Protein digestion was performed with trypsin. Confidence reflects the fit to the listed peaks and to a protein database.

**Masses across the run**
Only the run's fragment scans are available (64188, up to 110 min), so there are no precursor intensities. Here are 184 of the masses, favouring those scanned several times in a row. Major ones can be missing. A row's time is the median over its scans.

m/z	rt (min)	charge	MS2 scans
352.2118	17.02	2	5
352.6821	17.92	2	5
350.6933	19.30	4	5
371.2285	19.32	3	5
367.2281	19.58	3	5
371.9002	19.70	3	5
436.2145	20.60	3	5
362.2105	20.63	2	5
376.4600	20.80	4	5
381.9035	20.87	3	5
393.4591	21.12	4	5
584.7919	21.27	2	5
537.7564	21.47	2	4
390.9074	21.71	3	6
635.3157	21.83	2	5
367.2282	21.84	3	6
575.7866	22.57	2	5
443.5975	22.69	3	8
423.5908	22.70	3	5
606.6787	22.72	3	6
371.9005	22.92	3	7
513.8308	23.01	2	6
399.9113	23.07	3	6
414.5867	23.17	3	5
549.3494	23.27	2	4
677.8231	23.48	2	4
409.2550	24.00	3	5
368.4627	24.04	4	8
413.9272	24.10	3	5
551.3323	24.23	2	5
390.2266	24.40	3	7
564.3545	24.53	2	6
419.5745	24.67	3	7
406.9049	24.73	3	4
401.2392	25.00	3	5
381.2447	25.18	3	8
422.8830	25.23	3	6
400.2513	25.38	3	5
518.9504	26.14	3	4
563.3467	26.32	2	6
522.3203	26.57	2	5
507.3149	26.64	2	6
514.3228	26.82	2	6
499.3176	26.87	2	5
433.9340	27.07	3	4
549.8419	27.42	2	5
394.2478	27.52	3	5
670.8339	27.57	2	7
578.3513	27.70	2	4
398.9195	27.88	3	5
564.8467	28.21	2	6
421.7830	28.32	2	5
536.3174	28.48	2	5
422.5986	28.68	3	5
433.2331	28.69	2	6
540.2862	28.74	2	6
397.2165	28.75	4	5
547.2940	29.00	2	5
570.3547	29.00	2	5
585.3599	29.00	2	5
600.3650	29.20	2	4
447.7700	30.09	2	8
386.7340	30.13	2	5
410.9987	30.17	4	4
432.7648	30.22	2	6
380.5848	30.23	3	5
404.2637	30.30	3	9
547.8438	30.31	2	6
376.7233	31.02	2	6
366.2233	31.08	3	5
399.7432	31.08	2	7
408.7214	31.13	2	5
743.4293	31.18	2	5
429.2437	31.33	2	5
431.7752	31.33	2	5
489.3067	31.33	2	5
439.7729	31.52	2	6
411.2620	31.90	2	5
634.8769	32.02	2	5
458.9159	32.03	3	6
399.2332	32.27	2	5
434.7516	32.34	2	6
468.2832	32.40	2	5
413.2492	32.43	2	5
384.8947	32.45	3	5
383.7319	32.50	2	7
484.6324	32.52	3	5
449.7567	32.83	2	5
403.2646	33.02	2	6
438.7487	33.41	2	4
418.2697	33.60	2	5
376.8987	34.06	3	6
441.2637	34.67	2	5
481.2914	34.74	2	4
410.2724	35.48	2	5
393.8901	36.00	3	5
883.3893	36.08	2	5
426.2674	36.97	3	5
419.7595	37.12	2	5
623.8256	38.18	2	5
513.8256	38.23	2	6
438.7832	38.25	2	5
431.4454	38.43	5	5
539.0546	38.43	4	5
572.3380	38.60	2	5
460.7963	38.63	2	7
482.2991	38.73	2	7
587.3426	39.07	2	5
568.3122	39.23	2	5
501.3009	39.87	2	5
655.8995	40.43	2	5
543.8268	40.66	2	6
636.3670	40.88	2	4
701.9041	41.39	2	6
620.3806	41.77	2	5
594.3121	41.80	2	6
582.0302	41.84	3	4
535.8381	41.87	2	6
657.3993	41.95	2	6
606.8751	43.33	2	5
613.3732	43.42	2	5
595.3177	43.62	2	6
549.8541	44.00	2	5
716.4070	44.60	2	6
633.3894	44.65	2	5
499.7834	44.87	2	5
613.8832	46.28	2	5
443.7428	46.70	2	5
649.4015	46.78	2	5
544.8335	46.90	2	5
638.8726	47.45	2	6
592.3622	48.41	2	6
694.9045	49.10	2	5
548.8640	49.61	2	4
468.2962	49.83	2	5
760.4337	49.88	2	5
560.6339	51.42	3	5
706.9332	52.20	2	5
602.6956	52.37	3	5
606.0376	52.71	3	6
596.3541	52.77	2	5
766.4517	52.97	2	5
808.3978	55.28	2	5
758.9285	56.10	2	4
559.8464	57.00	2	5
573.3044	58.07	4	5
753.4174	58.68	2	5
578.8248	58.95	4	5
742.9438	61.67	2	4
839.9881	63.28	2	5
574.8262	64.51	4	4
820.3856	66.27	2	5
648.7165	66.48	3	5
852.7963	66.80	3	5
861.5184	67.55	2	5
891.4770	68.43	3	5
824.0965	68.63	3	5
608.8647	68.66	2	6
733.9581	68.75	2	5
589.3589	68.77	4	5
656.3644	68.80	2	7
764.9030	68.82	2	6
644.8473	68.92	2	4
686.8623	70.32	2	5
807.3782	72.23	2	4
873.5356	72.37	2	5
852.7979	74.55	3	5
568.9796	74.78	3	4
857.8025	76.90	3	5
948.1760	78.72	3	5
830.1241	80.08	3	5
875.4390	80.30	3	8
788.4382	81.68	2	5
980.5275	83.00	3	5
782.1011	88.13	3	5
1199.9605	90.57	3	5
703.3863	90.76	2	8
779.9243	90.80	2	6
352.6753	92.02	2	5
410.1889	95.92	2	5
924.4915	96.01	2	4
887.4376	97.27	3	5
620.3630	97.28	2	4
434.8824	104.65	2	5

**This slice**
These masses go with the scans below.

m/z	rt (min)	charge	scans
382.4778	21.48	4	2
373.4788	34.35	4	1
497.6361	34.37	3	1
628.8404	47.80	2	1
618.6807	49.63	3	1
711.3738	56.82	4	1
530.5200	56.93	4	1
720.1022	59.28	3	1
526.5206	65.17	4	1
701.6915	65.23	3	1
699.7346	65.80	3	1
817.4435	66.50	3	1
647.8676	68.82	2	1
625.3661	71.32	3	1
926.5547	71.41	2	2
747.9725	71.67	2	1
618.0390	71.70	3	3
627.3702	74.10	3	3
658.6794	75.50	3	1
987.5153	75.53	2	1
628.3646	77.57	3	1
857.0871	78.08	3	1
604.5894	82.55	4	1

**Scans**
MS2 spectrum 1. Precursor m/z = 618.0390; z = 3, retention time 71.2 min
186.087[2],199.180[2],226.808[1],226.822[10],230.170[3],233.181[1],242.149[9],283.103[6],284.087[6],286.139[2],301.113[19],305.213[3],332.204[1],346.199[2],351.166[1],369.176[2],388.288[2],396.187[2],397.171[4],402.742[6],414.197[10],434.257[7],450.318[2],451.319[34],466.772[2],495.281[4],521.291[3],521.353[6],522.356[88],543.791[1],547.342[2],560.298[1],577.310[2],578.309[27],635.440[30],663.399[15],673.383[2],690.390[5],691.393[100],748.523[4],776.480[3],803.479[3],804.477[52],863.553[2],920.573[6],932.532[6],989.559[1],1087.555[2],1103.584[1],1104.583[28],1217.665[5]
Candidates, best first:
  [+304.2071]-ESGIIQGDLIAK[+304.2071]: confident
Peak annotations: [(186.087, "int. QG"), (242.149, "int. IQ"), (286.139, "int. GDL"), (301.113, "int. QGD"), (305.213, "intact tag"), (414.197, "int. IQGD"), (434.257, "b1+"), (451.319, "y1+"), (521.291, "b2+"), (522.356, "y2+"), (560.298, "b3-H2O+"), (578.309, "b3+"), (635.440, "y3+"), (663.399, "a4+"), (673.383, "b4-H2O+"), (691.393, "b4+"), (748.523, "y4+"), (776.480, "a5+"), (804.477, "b5+"), (863.553, "y5+"), (920.573, "y6+"), (932.532, "b6+"), (989.559, "b7+"), (1087.555, "b8-NH3+"), (1104.583, "b8+"), (1217.665, "b9+")]

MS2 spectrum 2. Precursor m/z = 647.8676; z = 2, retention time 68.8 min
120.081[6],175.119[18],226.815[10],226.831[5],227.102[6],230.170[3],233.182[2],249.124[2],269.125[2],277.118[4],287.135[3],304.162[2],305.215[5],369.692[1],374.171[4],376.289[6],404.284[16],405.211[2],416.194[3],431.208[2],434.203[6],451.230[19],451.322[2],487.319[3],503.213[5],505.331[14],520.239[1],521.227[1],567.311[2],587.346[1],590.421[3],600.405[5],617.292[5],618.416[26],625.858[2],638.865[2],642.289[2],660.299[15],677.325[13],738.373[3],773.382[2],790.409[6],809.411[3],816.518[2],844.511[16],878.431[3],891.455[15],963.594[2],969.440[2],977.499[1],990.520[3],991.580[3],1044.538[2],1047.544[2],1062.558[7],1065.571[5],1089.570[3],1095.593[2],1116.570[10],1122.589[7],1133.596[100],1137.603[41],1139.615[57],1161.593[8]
Candidates, best first:
  [+304.2071]-VTLPEFER: confident
Peak annotations: [(120.081, "imm. F"), (175.119, "y1+"), (287.135, "y2-NH3+"), (304.162, "y2+"), (305.215, "intact tag"), (374.171, "int. PEF"), (376.289, "a1+"), (404.284, "b1+"), (434.203, "y3-NH3+"), (451.230, "y3+"), (487.319, "b2-H2O+"), (503.213, "int. PEFE"), (505.331, "b2+"), (590.421, "a3+"), (600.405, "b3-H2O+"), (618.416, "b3+"), (638.865, "precursor-H2O++"), (660.299, "y5-NH3+"), (677.325, "y5+"), (773.382, "y6-NH3+"), (790.409, "y6+"), (816.518, "a5+"), (844.511, "b5+"), (891.455, "y7+"), (991.580, "b6+")]

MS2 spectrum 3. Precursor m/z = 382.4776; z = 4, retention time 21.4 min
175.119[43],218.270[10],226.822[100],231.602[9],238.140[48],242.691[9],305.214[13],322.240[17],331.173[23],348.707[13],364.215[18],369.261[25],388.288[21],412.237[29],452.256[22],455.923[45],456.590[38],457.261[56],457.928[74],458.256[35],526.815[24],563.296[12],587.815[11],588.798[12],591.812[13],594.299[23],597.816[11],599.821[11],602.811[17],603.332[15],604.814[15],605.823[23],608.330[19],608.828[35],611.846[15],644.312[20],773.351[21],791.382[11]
Candidates, best first:
  [+304.2071]-K[+304.2071]EGESGRR: confident
Peak annotations: [(175.119, "y1+"), (238.140, "y4++"), (305.214, "intact tag"), (331.173, "y6++"), (369.261, "b1++"), (457.261, "y4-H2O+"), (526.815, "b4++"), (644.312, "y6-NH3+"), (773.351, "y7-NH3+")]

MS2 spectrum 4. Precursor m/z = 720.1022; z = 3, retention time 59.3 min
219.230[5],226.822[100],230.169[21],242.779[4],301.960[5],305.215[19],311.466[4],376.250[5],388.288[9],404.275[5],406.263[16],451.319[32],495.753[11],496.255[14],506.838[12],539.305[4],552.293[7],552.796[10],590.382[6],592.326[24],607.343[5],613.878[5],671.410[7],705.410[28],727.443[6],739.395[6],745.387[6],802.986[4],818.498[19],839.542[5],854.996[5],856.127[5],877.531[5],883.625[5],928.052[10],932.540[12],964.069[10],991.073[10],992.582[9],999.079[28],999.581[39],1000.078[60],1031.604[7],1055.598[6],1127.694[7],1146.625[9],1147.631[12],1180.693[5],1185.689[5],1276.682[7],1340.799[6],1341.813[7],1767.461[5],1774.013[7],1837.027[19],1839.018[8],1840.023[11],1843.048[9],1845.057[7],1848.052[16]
Candidates, best first:
  [+304.2071]-TGEIINVDEK[+304.2071]K[+304.2071]: confident
Peak annotations: [(305.215, "intact tag"), (406.263, "b1+"), (451.319, "y1+"), (506.838, "y3++"), (592.326, "b3+"), (613.878, "y5++"), (705.410, "b4+"), (727.443, "y7++"), (818.498, "b5+"), (883.625, "y2+"), (932.540, "b6+"), (1031.604, "b7+"), (1127.694, "y4+"), (1146.625, "b8+"), (1147.631, "b8+ 13C"), (1340.799, "y6+"), (1341.813, "y6+ 13C")]

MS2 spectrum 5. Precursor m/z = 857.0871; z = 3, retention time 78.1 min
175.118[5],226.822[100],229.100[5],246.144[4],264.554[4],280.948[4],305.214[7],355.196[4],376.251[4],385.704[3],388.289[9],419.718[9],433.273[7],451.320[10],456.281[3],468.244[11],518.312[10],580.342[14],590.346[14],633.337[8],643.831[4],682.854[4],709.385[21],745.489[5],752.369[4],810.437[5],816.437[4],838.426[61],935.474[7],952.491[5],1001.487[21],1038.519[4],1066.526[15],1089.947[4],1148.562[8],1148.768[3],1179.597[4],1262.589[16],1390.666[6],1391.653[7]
Candidates, best first:
  [+304.2071]-AGFEEPMLQNFGSSHDIMVR: confident
Peak annotations: [(175.118, "y1+"), (229.100, "int. PM"), (305.214, "intact tag"), (376.251, "b1+"), (385.704, "y6++"), (433.273, "b2+"), (518.312, "y4+"), (580.342, "b3+"), (633.337, "y5+"), (709.385, "b4+"), (752.369, "y13++"), (838.426, "b5+"), (935.474, "b6+"), (1001.487, "y9+"), (1038.519, "a7+"), (1066.526, "b7+"), (1148.562, "y10+"), (1179.597, "b8+"), (1262.589, "y11+"), (1390.666, "y12+")]

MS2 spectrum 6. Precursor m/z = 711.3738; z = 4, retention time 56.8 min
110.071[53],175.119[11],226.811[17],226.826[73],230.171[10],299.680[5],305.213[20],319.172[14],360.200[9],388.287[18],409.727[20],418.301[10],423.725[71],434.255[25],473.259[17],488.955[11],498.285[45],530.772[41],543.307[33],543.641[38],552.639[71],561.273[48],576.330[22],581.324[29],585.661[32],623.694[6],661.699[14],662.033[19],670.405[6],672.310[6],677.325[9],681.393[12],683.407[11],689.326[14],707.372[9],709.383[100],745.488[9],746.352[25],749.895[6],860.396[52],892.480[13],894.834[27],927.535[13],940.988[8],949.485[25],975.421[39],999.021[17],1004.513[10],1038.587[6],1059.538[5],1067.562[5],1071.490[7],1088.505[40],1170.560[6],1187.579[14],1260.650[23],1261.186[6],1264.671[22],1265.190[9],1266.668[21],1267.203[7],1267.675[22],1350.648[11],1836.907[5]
Candidates, best first:
  [+304.2071]-EFQHVDK[+304.2071]YVLDNGQGGSGQR: confident
Peak annotations: [(110.071, "imm. H"), (175.119, "y1+"), (305.213, "intact tag"), (360.200, "y3+"), (423.725, "b4++"), (434.255, "b1+"), (473.259, "b5++"), (498.285, "b7+++"), (530.772, "b6++"), (552.639, "b8+++"), (561.273, "y6+"), (581.324, "b2+"), (585.661, "b9+++"), (661.699, "b11+++"), (662.033, "b11+++ 13C"), (672.310, "y7-NH3+"), (681.393, "a3+"), (689.326, "y7+"), (709.383, "b3+"), (746.352, "y8+"), (860.396, "y9+"), (949.485, "y15++"), (975.421, "y10+"), (999.021, "y16++"), (1071.490, "y11-NH3+"), (1088.505, "y11+"), (1187.579, "y12+"), (1350.648, "y13+")]

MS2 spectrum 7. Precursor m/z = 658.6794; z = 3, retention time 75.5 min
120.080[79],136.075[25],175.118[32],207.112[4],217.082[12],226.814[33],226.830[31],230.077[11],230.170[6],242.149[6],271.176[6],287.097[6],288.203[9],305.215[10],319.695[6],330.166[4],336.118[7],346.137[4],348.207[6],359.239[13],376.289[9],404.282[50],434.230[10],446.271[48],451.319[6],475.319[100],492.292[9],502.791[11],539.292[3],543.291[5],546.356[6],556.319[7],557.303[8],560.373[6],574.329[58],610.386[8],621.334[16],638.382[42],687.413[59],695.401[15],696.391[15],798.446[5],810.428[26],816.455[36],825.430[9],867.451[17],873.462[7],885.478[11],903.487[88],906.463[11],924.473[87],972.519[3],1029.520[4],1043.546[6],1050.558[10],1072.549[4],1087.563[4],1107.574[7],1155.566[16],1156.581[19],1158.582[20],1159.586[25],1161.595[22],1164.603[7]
Candidates, best first:
  [+304.2071]-VAYGDGGFSELQSAIR: confident
Peak annotations: [(120.080, "imm. F"), (136.075, "imm. Y"), (175.118, "y1+"), (217.082, "int. SE"), (230.077, "int. GDG"), (242.149, "int. LQ"), (271.176, "y2-NH3+"), (287.097, "int. GDGG"), (288.203, "y2+"), (305.215, "intact tag"), (330.166, "int. SEL"), (336.118, "int. YGD"), (359.239, "y3+"), (376.289, "a1+"), (404.282, "b1+"), (446.271, "y4+"), (475.319, "b2+"), (556.319, "y5-H2O+"), (557.303, "y5-NH3+"), (574.329, "y5+"), (610.386, "a3+"), (638.382, "b3+"), (687.413, "y6+"), (695.401, "b4+"), (798.446, "y7-H2O+"), (810.428, "b5+"), (816.455, "y7+"), (867.451, "b6+"), (885.478, "y8-H2O+"), (903.487, "y8+"), (906.463, "b7-H2O+"), (924.473, "b7+"), (1050.558, "y9+"), (1107.574, "y10+"), (1158.582, "b9+"), (1159.586, "b9+ 13C"), (1164.603, "y11+")]

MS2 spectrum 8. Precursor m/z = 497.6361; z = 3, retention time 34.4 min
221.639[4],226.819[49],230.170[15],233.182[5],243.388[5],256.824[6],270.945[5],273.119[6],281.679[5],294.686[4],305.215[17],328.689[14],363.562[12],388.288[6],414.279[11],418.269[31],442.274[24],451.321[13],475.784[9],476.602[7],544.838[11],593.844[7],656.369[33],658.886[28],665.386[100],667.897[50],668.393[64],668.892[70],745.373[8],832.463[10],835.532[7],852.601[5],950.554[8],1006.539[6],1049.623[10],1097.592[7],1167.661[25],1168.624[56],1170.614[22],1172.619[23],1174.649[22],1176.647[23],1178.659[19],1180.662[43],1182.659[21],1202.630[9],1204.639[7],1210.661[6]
Candidates, best first:
  [+304.2071]-HVDK[+304.2071]IDR: confident
Peak annotations: [(221.639, "b1++"), (273.119, "y2-NH3+"), (305.215, "intact tag"), (328.689, "b3++"), (414.279, "a1+"), (418.269, "y4++"), (442.274, "b1+"), (475.784, "y5++"), (544.838, "b4++"), (656.369, "b3+"), (658.886, "b6++"), (835.532, "y4+"), (950.554, "y5+"), (1049.623, "y6+")]

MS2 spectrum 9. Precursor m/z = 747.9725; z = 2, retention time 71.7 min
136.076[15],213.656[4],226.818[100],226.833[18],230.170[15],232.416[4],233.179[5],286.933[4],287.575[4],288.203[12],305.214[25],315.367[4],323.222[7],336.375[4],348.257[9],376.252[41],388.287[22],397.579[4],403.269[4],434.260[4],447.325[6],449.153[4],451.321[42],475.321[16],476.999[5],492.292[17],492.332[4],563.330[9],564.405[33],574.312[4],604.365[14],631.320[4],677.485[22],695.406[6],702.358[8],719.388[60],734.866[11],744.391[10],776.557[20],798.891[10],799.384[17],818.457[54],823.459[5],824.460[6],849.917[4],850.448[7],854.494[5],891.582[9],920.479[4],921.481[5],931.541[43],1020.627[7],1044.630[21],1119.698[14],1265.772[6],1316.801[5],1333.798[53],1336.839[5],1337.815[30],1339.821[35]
Candidates, best first:
  [+304.2071]-AVQ[+0.9840]DVILK[+304.2071]: confident
Peak annotations: [(305.214, "intact tag"), (348.257, "a1+"), (376.252, "b1+"), (447.325, "a2+"), (451.321, "y1+"), (475.321, "b2+"), (564.405, "y2+"), (604.365, "b3+"), (677.485, "y3+"), (702.358, "b4-NH3+"), (719.388, "b4+"), (776.557, "y4+"), (818.457, "b5+"), (891.582, "y5+"), (931.541, "b6+"), (1020.627, "y6+"), (1044.630, "b7+"), (1119.698, "y7+")]

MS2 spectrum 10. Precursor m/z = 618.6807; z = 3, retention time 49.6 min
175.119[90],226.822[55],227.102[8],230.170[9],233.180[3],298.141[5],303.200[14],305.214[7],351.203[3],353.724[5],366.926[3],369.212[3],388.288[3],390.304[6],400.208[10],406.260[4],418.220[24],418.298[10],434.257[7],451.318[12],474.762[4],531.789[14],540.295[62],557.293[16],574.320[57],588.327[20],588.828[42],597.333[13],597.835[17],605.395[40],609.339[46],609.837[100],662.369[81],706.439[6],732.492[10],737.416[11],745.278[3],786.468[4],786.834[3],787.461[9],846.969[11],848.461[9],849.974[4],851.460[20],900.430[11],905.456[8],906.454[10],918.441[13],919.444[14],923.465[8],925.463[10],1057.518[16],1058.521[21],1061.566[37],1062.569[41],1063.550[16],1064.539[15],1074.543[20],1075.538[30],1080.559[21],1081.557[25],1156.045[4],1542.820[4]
Candidates, best first:
  [+304.2071]-TM[+15.9949]LANPEATPGK[+304.2071]: probable
Peak annotations: [(303.200, "y3++"), (305.214, "intact tag"), (353.724, "y4++"), (406.260, "b1+"), (451.318, "y1+"), (605.395, "y3+"), (706.439, "y4+"), (737.416, "b4+"), (787.461, "b5-CH4SO+"), (851.460, "b5+")]

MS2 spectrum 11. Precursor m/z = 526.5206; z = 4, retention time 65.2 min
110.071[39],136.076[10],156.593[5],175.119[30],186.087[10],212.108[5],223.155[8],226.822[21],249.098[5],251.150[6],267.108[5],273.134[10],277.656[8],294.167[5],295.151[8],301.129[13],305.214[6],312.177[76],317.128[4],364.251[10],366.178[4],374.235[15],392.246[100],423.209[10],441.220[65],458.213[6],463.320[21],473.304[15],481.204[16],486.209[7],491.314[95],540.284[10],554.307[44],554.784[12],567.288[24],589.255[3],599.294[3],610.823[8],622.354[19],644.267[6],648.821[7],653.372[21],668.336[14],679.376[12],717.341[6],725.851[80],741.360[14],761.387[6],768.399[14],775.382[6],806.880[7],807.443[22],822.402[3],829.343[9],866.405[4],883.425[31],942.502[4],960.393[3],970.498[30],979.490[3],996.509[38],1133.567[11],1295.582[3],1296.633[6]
Candidates, best first:
  [+304.2071]-SVMGQYHLDDVLEHR: confident
Peak annotations: [(110.071, "imm. H"), (136.076, "imm. Y"), (156.593, "y2++"), (175.119, "y1+"), (186.087, "int. GQ"), (212.108, "y3-H2O++"), (223.155, "int. HL-CO"), (249.098, "int. EH-H2O"), (251.150, "int. HL"), (267.108, "int. EH"), (273.134, "int. YH-CO"), (277.656, "y4++"), (294.167, "y2-H2O+"), (301.129, "int. YH"), (305.214, "intact tag"), (312.177, "y2+"), (317.128, "int. MGQ"), (364.251, "a1+"), (366.178, "int. HLD"), (392.246, "b1+"), (423.209, "y3-H2O+"), (441.220, "y3+"), (463.320, "a2+"), (473.304, "b2-H2O+"), (481.204, "int. HLDD"), (486.209, "int. GQYH"), (491.314, "b2+"), (554.307, "y4+"), (567.288, "y9++"), (610.823, "b8++"), (622.354, "b3+"), (648.821, "y10++"), (653.372, "y5+"), (668.336, "b9++"), (679.376, "b4+"), (717.341, "b10-NH3++"), (725.851, "b10++"), (741.360, "y12++"), (768.399, "y6+"), (775.382, "b11++"), (806.880, "y13++"), (866.405, "y7-NH3+"), (883.425, "y7+"), (942.502, "a6+"), (970.498, "b6+"), (979.490, "y8-NH3+"), (996.509, "y8+"), (1133.567, "y9+"), (1296.633, "y10+")]

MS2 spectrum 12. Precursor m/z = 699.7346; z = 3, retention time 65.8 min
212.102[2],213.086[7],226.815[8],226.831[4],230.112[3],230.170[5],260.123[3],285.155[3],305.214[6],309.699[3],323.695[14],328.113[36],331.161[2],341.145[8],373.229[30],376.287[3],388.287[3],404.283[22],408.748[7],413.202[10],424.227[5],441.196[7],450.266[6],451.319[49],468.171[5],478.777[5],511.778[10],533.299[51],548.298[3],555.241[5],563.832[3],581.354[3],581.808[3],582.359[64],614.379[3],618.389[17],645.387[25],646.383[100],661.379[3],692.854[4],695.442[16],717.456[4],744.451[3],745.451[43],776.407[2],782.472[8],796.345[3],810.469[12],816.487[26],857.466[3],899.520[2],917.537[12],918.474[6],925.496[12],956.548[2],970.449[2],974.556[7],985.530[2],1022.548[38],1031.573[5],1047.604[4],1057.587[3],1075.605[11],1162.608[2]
Candidates, best first:
  [+304.2071]-GGNIVAVGSPEDIMK[+304.2071] with an M+2 precursor: probable
Peak annotations: [(285.155, "int. GNI"), (305.214, "intact tag"), (451.319, "y1+"), (533.299, "b3+"), (581.808, "y8-H2O++"), (582.359, "y2+"), (618.389, "a4+"), (646.383, "b4+"), (695.442, "y3+"), (717.456, "a5+"), (745.451, "b5+"), (810.469, "y4+"), (816.487, "b6+"), (1162.608, "y8-H2O+")]

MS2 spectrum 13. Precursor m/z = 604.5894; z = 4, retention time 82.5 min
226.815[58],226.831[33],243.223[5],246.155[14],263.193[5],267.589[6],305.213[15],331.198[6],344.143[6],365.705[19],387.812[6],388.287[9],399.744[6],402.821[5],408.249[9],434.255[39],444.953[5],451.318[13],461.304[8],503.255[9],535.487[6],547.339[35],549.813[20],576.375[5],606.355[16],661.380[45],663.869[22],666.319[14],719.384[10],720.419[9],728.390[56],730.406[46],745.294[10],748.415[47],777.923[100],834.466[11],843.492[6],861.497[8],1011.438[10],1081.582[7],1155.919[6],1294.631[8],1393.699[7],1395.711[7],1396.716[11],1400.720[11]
Candidates, best first:
  [+304.2071]-ELNSIVEDLK[+304.2071]YQEAR: confident
Peak annotations: [(246.155, "y2+"), (305.213, "intact tag"), (344.143, "int. VED"), (434.255, "b1+"), (503.255, "y4+"), (547.339, "b2+"), (549.813, "y6++"), (606.355, "y7++"), (661.380, "b3+"), (663.869, "y8++"), (666.319, "y5+"), (719.384, "y9-H2O++"), (720.419, "a4+"), (728.390, "y9++"), (730.406, "b4-H2O+"), (748.415, "b4+"), (777.923, "y10++"), (834.466, "y11++"), (843.492, "b5-H2O+"), (861.497, "b5+")]

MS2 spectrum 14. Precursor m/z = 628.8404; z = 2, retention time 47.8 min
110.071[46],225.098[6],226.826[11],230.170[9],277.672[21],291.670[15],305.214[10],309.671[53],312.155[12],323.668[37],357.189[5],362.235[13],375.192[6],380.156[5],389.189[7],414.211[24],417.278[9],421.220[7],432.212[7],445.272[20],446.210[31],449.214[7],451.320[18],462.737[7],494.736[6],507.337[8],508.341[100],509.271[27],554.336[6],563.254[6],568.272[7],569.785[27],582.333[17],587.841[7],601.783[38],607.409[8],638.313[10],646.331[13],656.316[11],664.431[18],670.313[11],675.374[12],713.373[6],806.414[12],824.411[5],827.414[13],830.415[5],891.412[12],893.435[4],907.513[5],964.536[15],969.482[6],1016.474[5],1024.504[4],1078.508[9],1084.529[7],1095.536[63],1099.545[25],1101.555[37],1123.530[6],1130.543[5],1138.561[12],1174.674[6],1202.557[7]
Candidates, best first:
  [+304.2071]-QNAGMYLR: probable
Peak annotations: [(305.214, "intact tag"), (675.374, "b4+"), (806.414, "b5+"), (824.411, "y7+"), (969.482, "b6+")]
Probable second peptide in the scan: [+304.2071]-GM[+15.9949]HMNPVDHPLGGGEGVGK[+304.2071]/4 at m/z 629.08, with y1+ 451.320, y2+ 508.341, b2+ 509.271, y3+ 607.409, b3+ 646.331, y4+ 664.431, b5+ 891.412, y7+ 907.513, y8+ 964.536, y10+ 1174.674, b8+ 1202.557

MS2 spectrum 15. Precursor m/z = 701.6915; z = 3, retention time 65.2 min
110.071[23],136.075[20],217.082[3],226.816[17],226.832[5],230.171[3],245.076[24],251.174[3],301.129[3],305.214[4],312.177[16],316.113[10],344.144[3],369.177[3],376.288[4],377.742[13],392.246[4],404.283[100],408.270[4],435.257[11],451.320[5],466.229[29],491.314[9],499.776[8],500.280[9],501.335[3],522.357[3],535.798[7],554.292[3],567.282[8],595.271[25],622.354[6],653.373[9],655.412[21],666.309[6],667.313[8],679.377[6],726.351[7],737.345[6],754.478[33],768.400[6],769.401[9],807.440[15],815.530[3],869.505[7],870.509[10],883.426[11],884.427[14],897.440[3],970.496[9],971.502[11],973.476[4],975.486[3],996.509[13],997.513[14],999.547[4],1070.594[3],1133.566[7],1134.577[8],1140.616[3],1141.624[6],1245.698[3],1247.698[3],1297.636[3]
The same neutral mass as scan 11, in a different charge state and at about the same time. Shared peaks include scan 11's b6+, y2+, y5+, y6+, y7+, y8+, y9+ and y9++.
Candidates, best first:
  [+304.2071]-SVMGQYHLDDVLEHR: confident
Peak annotations: [(110.071, "imm. H"), (136.075, "imm. Y"), (305.214, "intact tag"), (312.177, "y2+"), (344.144, "int. LDD"), (392.246, "b1+"), (491.314, "b2+"), (567.282, "y9++"), (622.354, "b3+"), (653.373, "y5+"), (679.377, "b4+"), (768.400, "y6+"), (807.440, "b5+"), (883.426, "y7+"), (970.496, "b6+"), (996.509, "y8+"), (997.513, "y8+ 13C"), (1133.566, "y9+"), (1134.577, "y9+ 13C")]

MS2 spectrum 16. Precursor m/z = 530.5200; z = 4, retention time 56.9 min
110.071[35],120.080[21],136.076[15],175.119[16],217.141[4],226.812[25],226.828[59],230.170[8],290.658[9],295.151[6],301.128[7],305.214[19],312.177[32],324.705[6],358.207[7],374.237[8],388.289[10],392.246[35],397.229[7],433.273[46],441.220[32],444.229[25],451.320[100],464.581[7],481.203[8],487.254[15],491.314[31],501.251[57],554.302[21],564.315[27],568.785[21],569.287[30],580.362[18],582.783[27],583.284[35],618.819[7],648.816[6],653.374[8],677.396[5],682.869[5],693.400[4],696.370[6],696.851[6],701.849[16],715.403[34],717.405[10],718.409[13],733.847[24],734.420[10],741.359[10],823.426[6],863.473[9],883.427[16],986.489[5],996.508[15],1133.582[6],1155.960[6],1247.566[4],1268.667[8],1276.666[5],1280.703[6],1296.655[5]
Compared with scan 11, this peptide measures about 16.00 Da heavier. Recurring here: that scan's y3+, y4+, y5+, y7+, y8+, y9+, y10++ and y12++. Shifted by that mass, divided by the ion's charge: scan 11's b6+ to 986.489, b8++ to 618.819, b10++ to 733.847.
Candidates, best first:
  [+304.2071]-SVM[+15.9949]GQYHLDDVLEHR: confident
Peak annotations: [(110.071, "imm. H"), (136.076, "imm. Y"), (175.119, "y1+"), (295.151, "y7+++"), (305.214, "intact tag"), (312.177, "y2+"), (392.246, "b1+"), (441.220, "y3+"), (481.203, "int. HLDD"), (491.314, "b2+"), (554.302, "y4+"), (618.819, "b8++"), (648.816, "y10++"), (653.374, "y5+"), (733.847, "b10++"), (741.359, "y12++"), (823.426, "b5+"), (883.427, "y7+"), (986.489, "b6+"), (996.508, "y8+"), (1133.582, "y9+")]

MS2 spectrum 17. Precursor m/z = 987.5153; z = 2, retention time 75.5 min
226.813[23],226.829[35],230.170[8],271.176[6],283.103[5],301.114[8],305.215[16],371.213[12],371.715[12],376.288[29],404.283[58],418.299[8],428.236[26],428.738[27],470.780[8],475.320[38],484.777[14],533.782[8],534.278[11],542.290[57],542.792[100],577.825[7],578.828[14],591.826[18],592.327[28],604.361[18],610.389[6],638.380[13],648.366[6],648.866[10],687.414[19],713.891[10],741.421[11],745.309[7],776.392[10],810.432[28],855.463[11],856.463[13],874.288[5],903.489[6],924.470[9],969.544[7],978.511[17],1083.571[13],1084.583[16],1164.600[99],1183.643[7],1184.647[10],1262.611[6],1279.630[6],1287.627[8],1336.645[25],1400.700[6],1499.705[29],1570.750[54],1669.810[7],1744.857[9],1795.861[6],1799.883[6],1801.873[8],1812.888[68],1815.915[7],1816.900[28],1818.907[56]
The same neutral mass as scan 7, in a different charge state and at about the same time. Recurring here: scan 7's b1+, b2+, b3+, b5+, b7+, y6+, y8+ and y11+.
Candidates, best first:
  [+304.2071]-VAYGDGGFSELQSAIR: confident
Peak annotations: [(271.176, "y2-NH3+"), (305.215, "intact tag"), (376.288, "a1+"), (404.283, "b1+"), (475.320, "b2+"), (610.389, "a3+"), (638.380, "b3+"), (687.414, "y6+"), (810.432, "b5+"), (903.489, "y8+"), (924.470, "b7+"), (978.511, "precursor-H2O++"), (1164.600, "y11+"), (1262.611, "y12-NH3+"), (1279.630, "y12+"), (1287.627, "b10+"), (1336.645, "y13+"), (1400.700, "b11+"), (1499.705, "y14+"), (1570.750, "y15+"), (1669.810, "b14-NH3+")]

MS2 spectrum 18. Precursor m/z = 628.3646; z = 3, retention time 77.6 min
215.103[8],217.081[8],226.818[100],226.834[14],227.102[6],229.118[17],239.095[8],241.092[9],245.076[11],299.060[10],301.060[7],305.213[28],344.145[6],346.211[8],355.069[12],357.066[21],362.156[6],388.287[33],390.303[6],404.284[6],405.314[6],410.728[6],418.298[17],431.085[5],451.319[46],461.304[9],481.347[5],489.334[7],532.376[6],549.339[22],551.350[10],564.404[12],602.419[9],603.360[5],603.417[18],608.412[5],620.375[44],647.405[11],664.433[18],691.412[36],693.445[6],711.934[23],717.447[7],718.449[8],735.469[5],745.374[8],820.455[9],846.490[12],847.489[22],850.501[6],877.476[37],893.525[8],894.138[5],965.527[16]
Candidates, best first:
  [+304.2071]-IMAAEGIK[+304.2071]VDEV: confident
Peak annotations: [(229.118, "y2-H2O+"), (305.213, "intact tag"), (344.145, "y3-H2O+"), (362.156, "y3+"), (390.303, "a1+"), (418.298, "b1+"), (549.339, "b2+"), (603.417, "int. GIK[+304.2071]"), (620.375, "b3+"), (647.405, "int. K[+304.2071]VD"), (691.412, "b4+"), (711.934, "b8++"), (820.455, "b5+"), (877.476, "b6+"), (893.525, "y5+")]
Probable second peptide in the scan: [+304.2071]-VFLADDPEEIK[+304.2071]/3 at m/z 628.69, with y1+ 451.319, b2+ 551.350, y2+ 564.404, b3+ 664.433, y3+ 693.445, b4+ 735.469, b5+ 850.501, b6+ 965.527

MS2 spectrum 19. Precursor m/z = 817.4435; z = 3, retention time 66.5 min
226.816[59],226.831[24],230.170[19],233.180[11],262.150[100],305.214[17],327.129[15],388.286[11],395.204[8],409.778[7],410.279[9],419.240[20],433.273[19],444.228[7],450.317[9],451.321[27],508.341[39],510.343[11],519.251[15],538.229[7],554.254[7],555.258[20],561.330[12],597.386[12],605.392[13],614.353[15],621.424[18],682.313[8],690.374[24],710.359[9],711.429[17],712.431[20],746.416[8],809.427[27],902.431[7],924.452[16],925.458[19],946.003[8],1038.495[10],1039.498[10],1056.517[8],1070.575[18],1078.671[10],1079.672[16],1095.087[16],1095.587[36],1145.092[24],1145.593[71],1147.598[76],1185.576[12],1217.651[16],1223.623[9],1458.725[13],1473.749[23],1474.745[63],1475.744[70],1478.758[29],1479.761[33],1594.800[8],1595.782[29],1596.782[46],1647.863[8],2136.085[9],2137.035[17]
Candidates, best first:
  [+304.2071]-QQEIAFSDK[+304.2071]LYAADSR: confident
Peak annotations: [(262.150, "y2+"), (305.214, "intact tag"), (433.273, "b1+"), (519.251, "y5+"), (561.330, "b2+"), (614.353, "y8++"), (682.313, "y6+"), (690.374, "b3+"), (1095.087, "b14++"), (1095.587, "b14++ 13C"), (1223.623, "b8+"), (1647.863, "y12+")]

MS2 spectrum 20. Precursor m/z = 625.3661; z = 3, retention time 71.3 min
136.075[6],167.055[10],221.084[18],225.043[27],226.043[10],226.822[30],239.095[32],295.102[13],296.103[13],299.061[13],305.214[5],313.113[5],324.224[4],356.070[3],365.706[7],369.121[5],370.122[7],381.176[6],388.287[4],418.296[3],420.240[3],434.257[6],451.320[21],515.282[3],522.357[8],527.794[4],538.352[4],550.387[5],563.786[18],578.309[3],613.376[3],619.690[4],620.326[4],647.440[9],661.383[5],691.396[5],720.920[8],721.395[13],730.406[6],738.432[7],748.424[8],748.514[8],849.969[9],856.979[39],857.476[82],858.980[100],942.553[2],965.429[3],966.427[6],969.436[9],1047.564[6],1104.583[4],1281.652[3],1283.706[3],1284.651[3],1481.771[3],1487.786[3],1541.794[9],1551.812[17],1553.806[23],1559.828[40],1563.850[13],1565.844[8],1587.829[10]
Candidates, best first:
  [+304.2071]-ESGIIQGDLIAK[+304.2071] and a sodium ion in place of a proton (+21.982 Da), position not fixed by the fragments: possible
Peak annotations: [(305.214, "intact tag"), (434.257, "b1+"), (451.320, "y1+"), (522.357, "y2+"), (578.309, "b3+"), (619.690, "precursor-NH3+++"), (691.396, "b4+"), (720.920, "y11++"), (942.553, "y6+")]

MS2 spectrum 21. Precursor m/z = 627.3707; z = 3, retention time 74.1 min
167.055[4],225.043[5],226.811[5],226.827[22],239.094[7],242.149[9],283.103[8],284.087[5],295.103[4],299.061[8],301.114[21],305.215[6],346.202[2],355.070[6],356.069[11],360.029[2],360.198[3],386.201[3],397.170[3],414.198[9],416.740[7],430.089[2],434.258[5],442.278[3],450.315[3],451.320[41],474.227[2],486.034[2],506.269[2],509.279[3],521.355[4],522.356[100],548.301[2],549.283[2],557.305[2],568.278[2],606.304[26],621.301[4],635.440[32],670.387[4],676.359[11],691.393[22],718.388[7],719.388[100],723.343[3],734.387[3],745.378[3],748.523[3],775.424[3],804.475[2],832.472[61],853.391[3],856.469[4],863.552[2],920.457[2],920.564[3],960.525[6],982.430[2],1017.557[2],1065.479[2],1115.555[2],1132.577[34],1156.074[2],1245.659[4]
Compared with scan 1, the neutral mass is about 28.00 Da heavier. Shared peaks include that scan's b1+, y1+, y2+, y3+, y4+, y5+ and y6+. Shifted by that mass: scan 1's b2+ to 549.283, b3+ to 606.304, b4+ to 719.388, b5+ to 832.472, b6+ to 960.525.
Candidates, best first:
  [+304.2071]-ES[+27.9949]GIIQGDLIAK[+304.2071]: probable
Peak annotations: [(242.149, "int. IQ"), (301.114, "int. QGD"), (305.215, "intact tag"), (414.198, "int. IQGD"), (434.258, "b1+"), (451.320, "y1+"), (522.356, "y2+"), (549.283, "b2+"), (606.304, "b3+"), (635.440, "y3+"), (691.393, "a4+"), (719.388, "b4+"), (748.523, "y4+"), (804.475, "a5+"), (832.472, "b5+"), (863.552, "y5+"), (920.564, "y6+"), (960.525, "b6+"), (1017.557, "b7+"), (1115.555, "b8-NH3+"), (1132.577, "b8+"), (1245.659, "b9+")]

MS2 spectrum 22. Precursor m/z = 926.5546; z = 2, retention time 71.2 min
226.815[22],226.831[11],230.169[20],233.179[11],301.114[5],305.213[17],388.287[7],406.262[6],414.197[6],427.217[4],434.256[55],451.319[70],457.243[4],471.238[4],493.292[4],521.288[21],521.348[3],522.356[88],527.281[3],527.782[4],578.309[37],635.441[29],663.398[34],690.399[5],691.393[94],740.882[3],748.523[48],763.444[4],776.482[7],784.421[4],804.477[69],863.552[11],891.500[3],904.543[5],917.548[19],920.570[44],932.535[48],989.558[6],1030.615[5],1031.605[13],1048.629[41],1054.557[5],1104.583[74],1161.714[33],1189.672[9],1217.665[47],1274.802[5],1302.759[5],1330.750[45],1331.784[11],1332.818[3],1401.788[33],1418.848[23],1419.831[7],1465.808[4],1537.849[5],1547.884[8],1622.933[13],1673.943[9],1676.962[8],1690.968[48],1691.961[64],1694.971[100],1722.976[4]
The same neutral mass as scan 1, at another charge and at about the same time. Shared peaks include that scan's b8+, b9+, y1+, y2+, y3+, y4+, y5+ and y6+.
Candidates, best first:
  [+304.2071]-ESGIIQGDLIAK[+304.2071]: confident
Peak annotations: [(301.114, "int. QGD"), (305.213, "intact tag"), (406.262, "a1+"), (414.197, "int. IQGD"), (434.256, "b1+"), (451.319, "y1+"), (493.292, "a2+"), (521.288, "b2+"), (522.356, "y2+"), (578.309, "b3+"), (635.441, "y3+"), (663.398, "a4+"), (691.393, "b4+"), (748.523, "y4+"), (776.482, "a5+"), (804.477, "b5+"), (863.552, "y5+"), (904.543, "a6+"), (917.548, "precursor-H2O++"), (920.570, "y6+"), (932.535, "b6+"), (989.558, "b7+"), (1030.615, "y7-H2O+"), (1031.605, "y7-NH3+"), (1048.629, "y7+"), (1104.583, "b8+"), (1161.714, "y8+"), (1189.672, "a9+"), (1217.665, "b9+"), (1274.802, "y9+"), (1302.759, "a10+"), (1330.750, "b10+"), (1401.788, "b11+"), (1418.848, "y11+")]

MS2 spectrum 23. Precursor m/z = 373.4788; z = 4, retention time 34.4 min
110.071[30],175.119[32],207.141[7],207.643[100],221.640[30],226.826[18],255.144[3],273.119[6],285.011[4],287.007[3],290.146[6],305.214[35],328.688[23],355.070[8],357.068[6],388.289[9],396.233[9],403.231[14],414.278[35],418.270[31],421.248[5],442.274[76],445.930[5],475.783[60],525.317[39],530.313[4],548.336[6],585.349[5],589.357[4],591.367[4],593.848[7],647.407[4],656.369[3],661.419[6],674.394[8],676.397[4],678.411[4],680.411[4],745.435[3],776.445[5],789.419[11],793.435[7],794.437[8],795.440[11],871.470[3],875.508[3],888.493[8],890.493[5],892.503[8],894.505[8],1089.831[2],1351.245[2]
Same neutral mass as scan 8, at another charge and at about the same time. Recurring here: scan 8's b1+, b1++, b3+, b3++, y4++ and y5++.
Candidates, best first:
  [+304.2071]-HVDK[+304.2071]IDR: confident
Peak annotations: [(110.071, "imm. H"), (175.119, "y1+"), (221.640, "b1++"), (273.119, "y2-NH3+"), (290.146, "y2+"), (305.214, "intact tag"), (328.688, "b3++"), (403.231, "y3+"), (414.278, "a1+"), (418.270, "y4++"), (442.274, "b1+"), (475.783, "y5++"), (525.317, "y6++"), (548.336, "int. DK[+304.2071]"), (647.407, "int. VDK[+304.2071]"), (656.369, "b3+"), (661.419, "int. DK[+304.2071]I"), (776.445, "int. DK[+304.2071]ID")]

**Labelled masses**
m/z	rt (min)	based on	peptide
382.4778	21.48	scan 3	[+304.2071]-K[+304.2071]EGESGRR
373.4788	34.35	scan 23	[+304.2071]-HVDK[+304.2071]IDR
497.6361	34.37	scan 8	[+304.2071]-HVDK[+304.2071]IDR
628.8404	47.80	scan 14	[+304.2071]-QNAGMYLR
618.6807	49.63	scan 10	[+304.2071]-TM[+15.9949]LANPEATPGK[+304.2071]
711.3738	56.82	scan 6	[+304.2071]-EFQHVDK[+304.2071]YVLDNGQGGSGQR
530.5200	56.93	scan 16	[+304.2071]-SVM[+15.9949]GQYHLDDVLEHR
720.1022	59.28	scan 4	[+304.2071]-TGEIINVDEK[+304.2071]K[+304.2071]
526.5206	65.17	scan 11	[+304.2071]-SVMGQYHLDDVLEHR
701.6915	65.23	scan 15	[+304.2071]-SVMGQYHLDDVLEHR
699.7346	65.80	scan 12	[+304.2071]-GGNIVAVGSPEDIMK[+304.2071] with an M+2 precursor
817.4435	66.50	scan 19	[+304.2071]-QQEIAFSDK[+304.2071]LYAADSR
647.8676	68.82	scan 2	[+304.2071]-VTLPEFER
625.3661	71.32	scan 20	[+304.2071]-ESGIIQGDLIAK[+304.2071] and a sodium ion in place of a proton (+21.982 Da), position not fixed by the fragments (only a guess)
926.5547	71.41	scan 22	[+304.2071]-ESGIIQGDLIAK[+304.2071]
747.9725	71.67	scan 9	[+304.2071]-AVQ[+0.9840]DVILK[+304.2071]
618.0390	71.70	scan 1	[+304.2071]-ESGIIQGDLIAK[+304.2071]
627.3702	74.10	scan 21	[+304.2071]-ES[+27.9949]GIIQGDLIAK[+304.2071]
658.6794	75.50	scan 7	[+304.2071]-VAYGDGGFSELQSAIR
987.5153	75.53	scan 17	[+304.2071]-VAYGDGGFSELQSAIR
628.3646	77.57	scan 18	[+304.2071]-IMAAEGIK[+304.2071]VDEV
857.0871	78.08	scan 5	[+304.2071]-AGFEEPMLQNFGSSHDIMVR
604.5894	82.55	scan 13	[+304.2071]-ELNSIVEDLK[+304.2071]YQEAR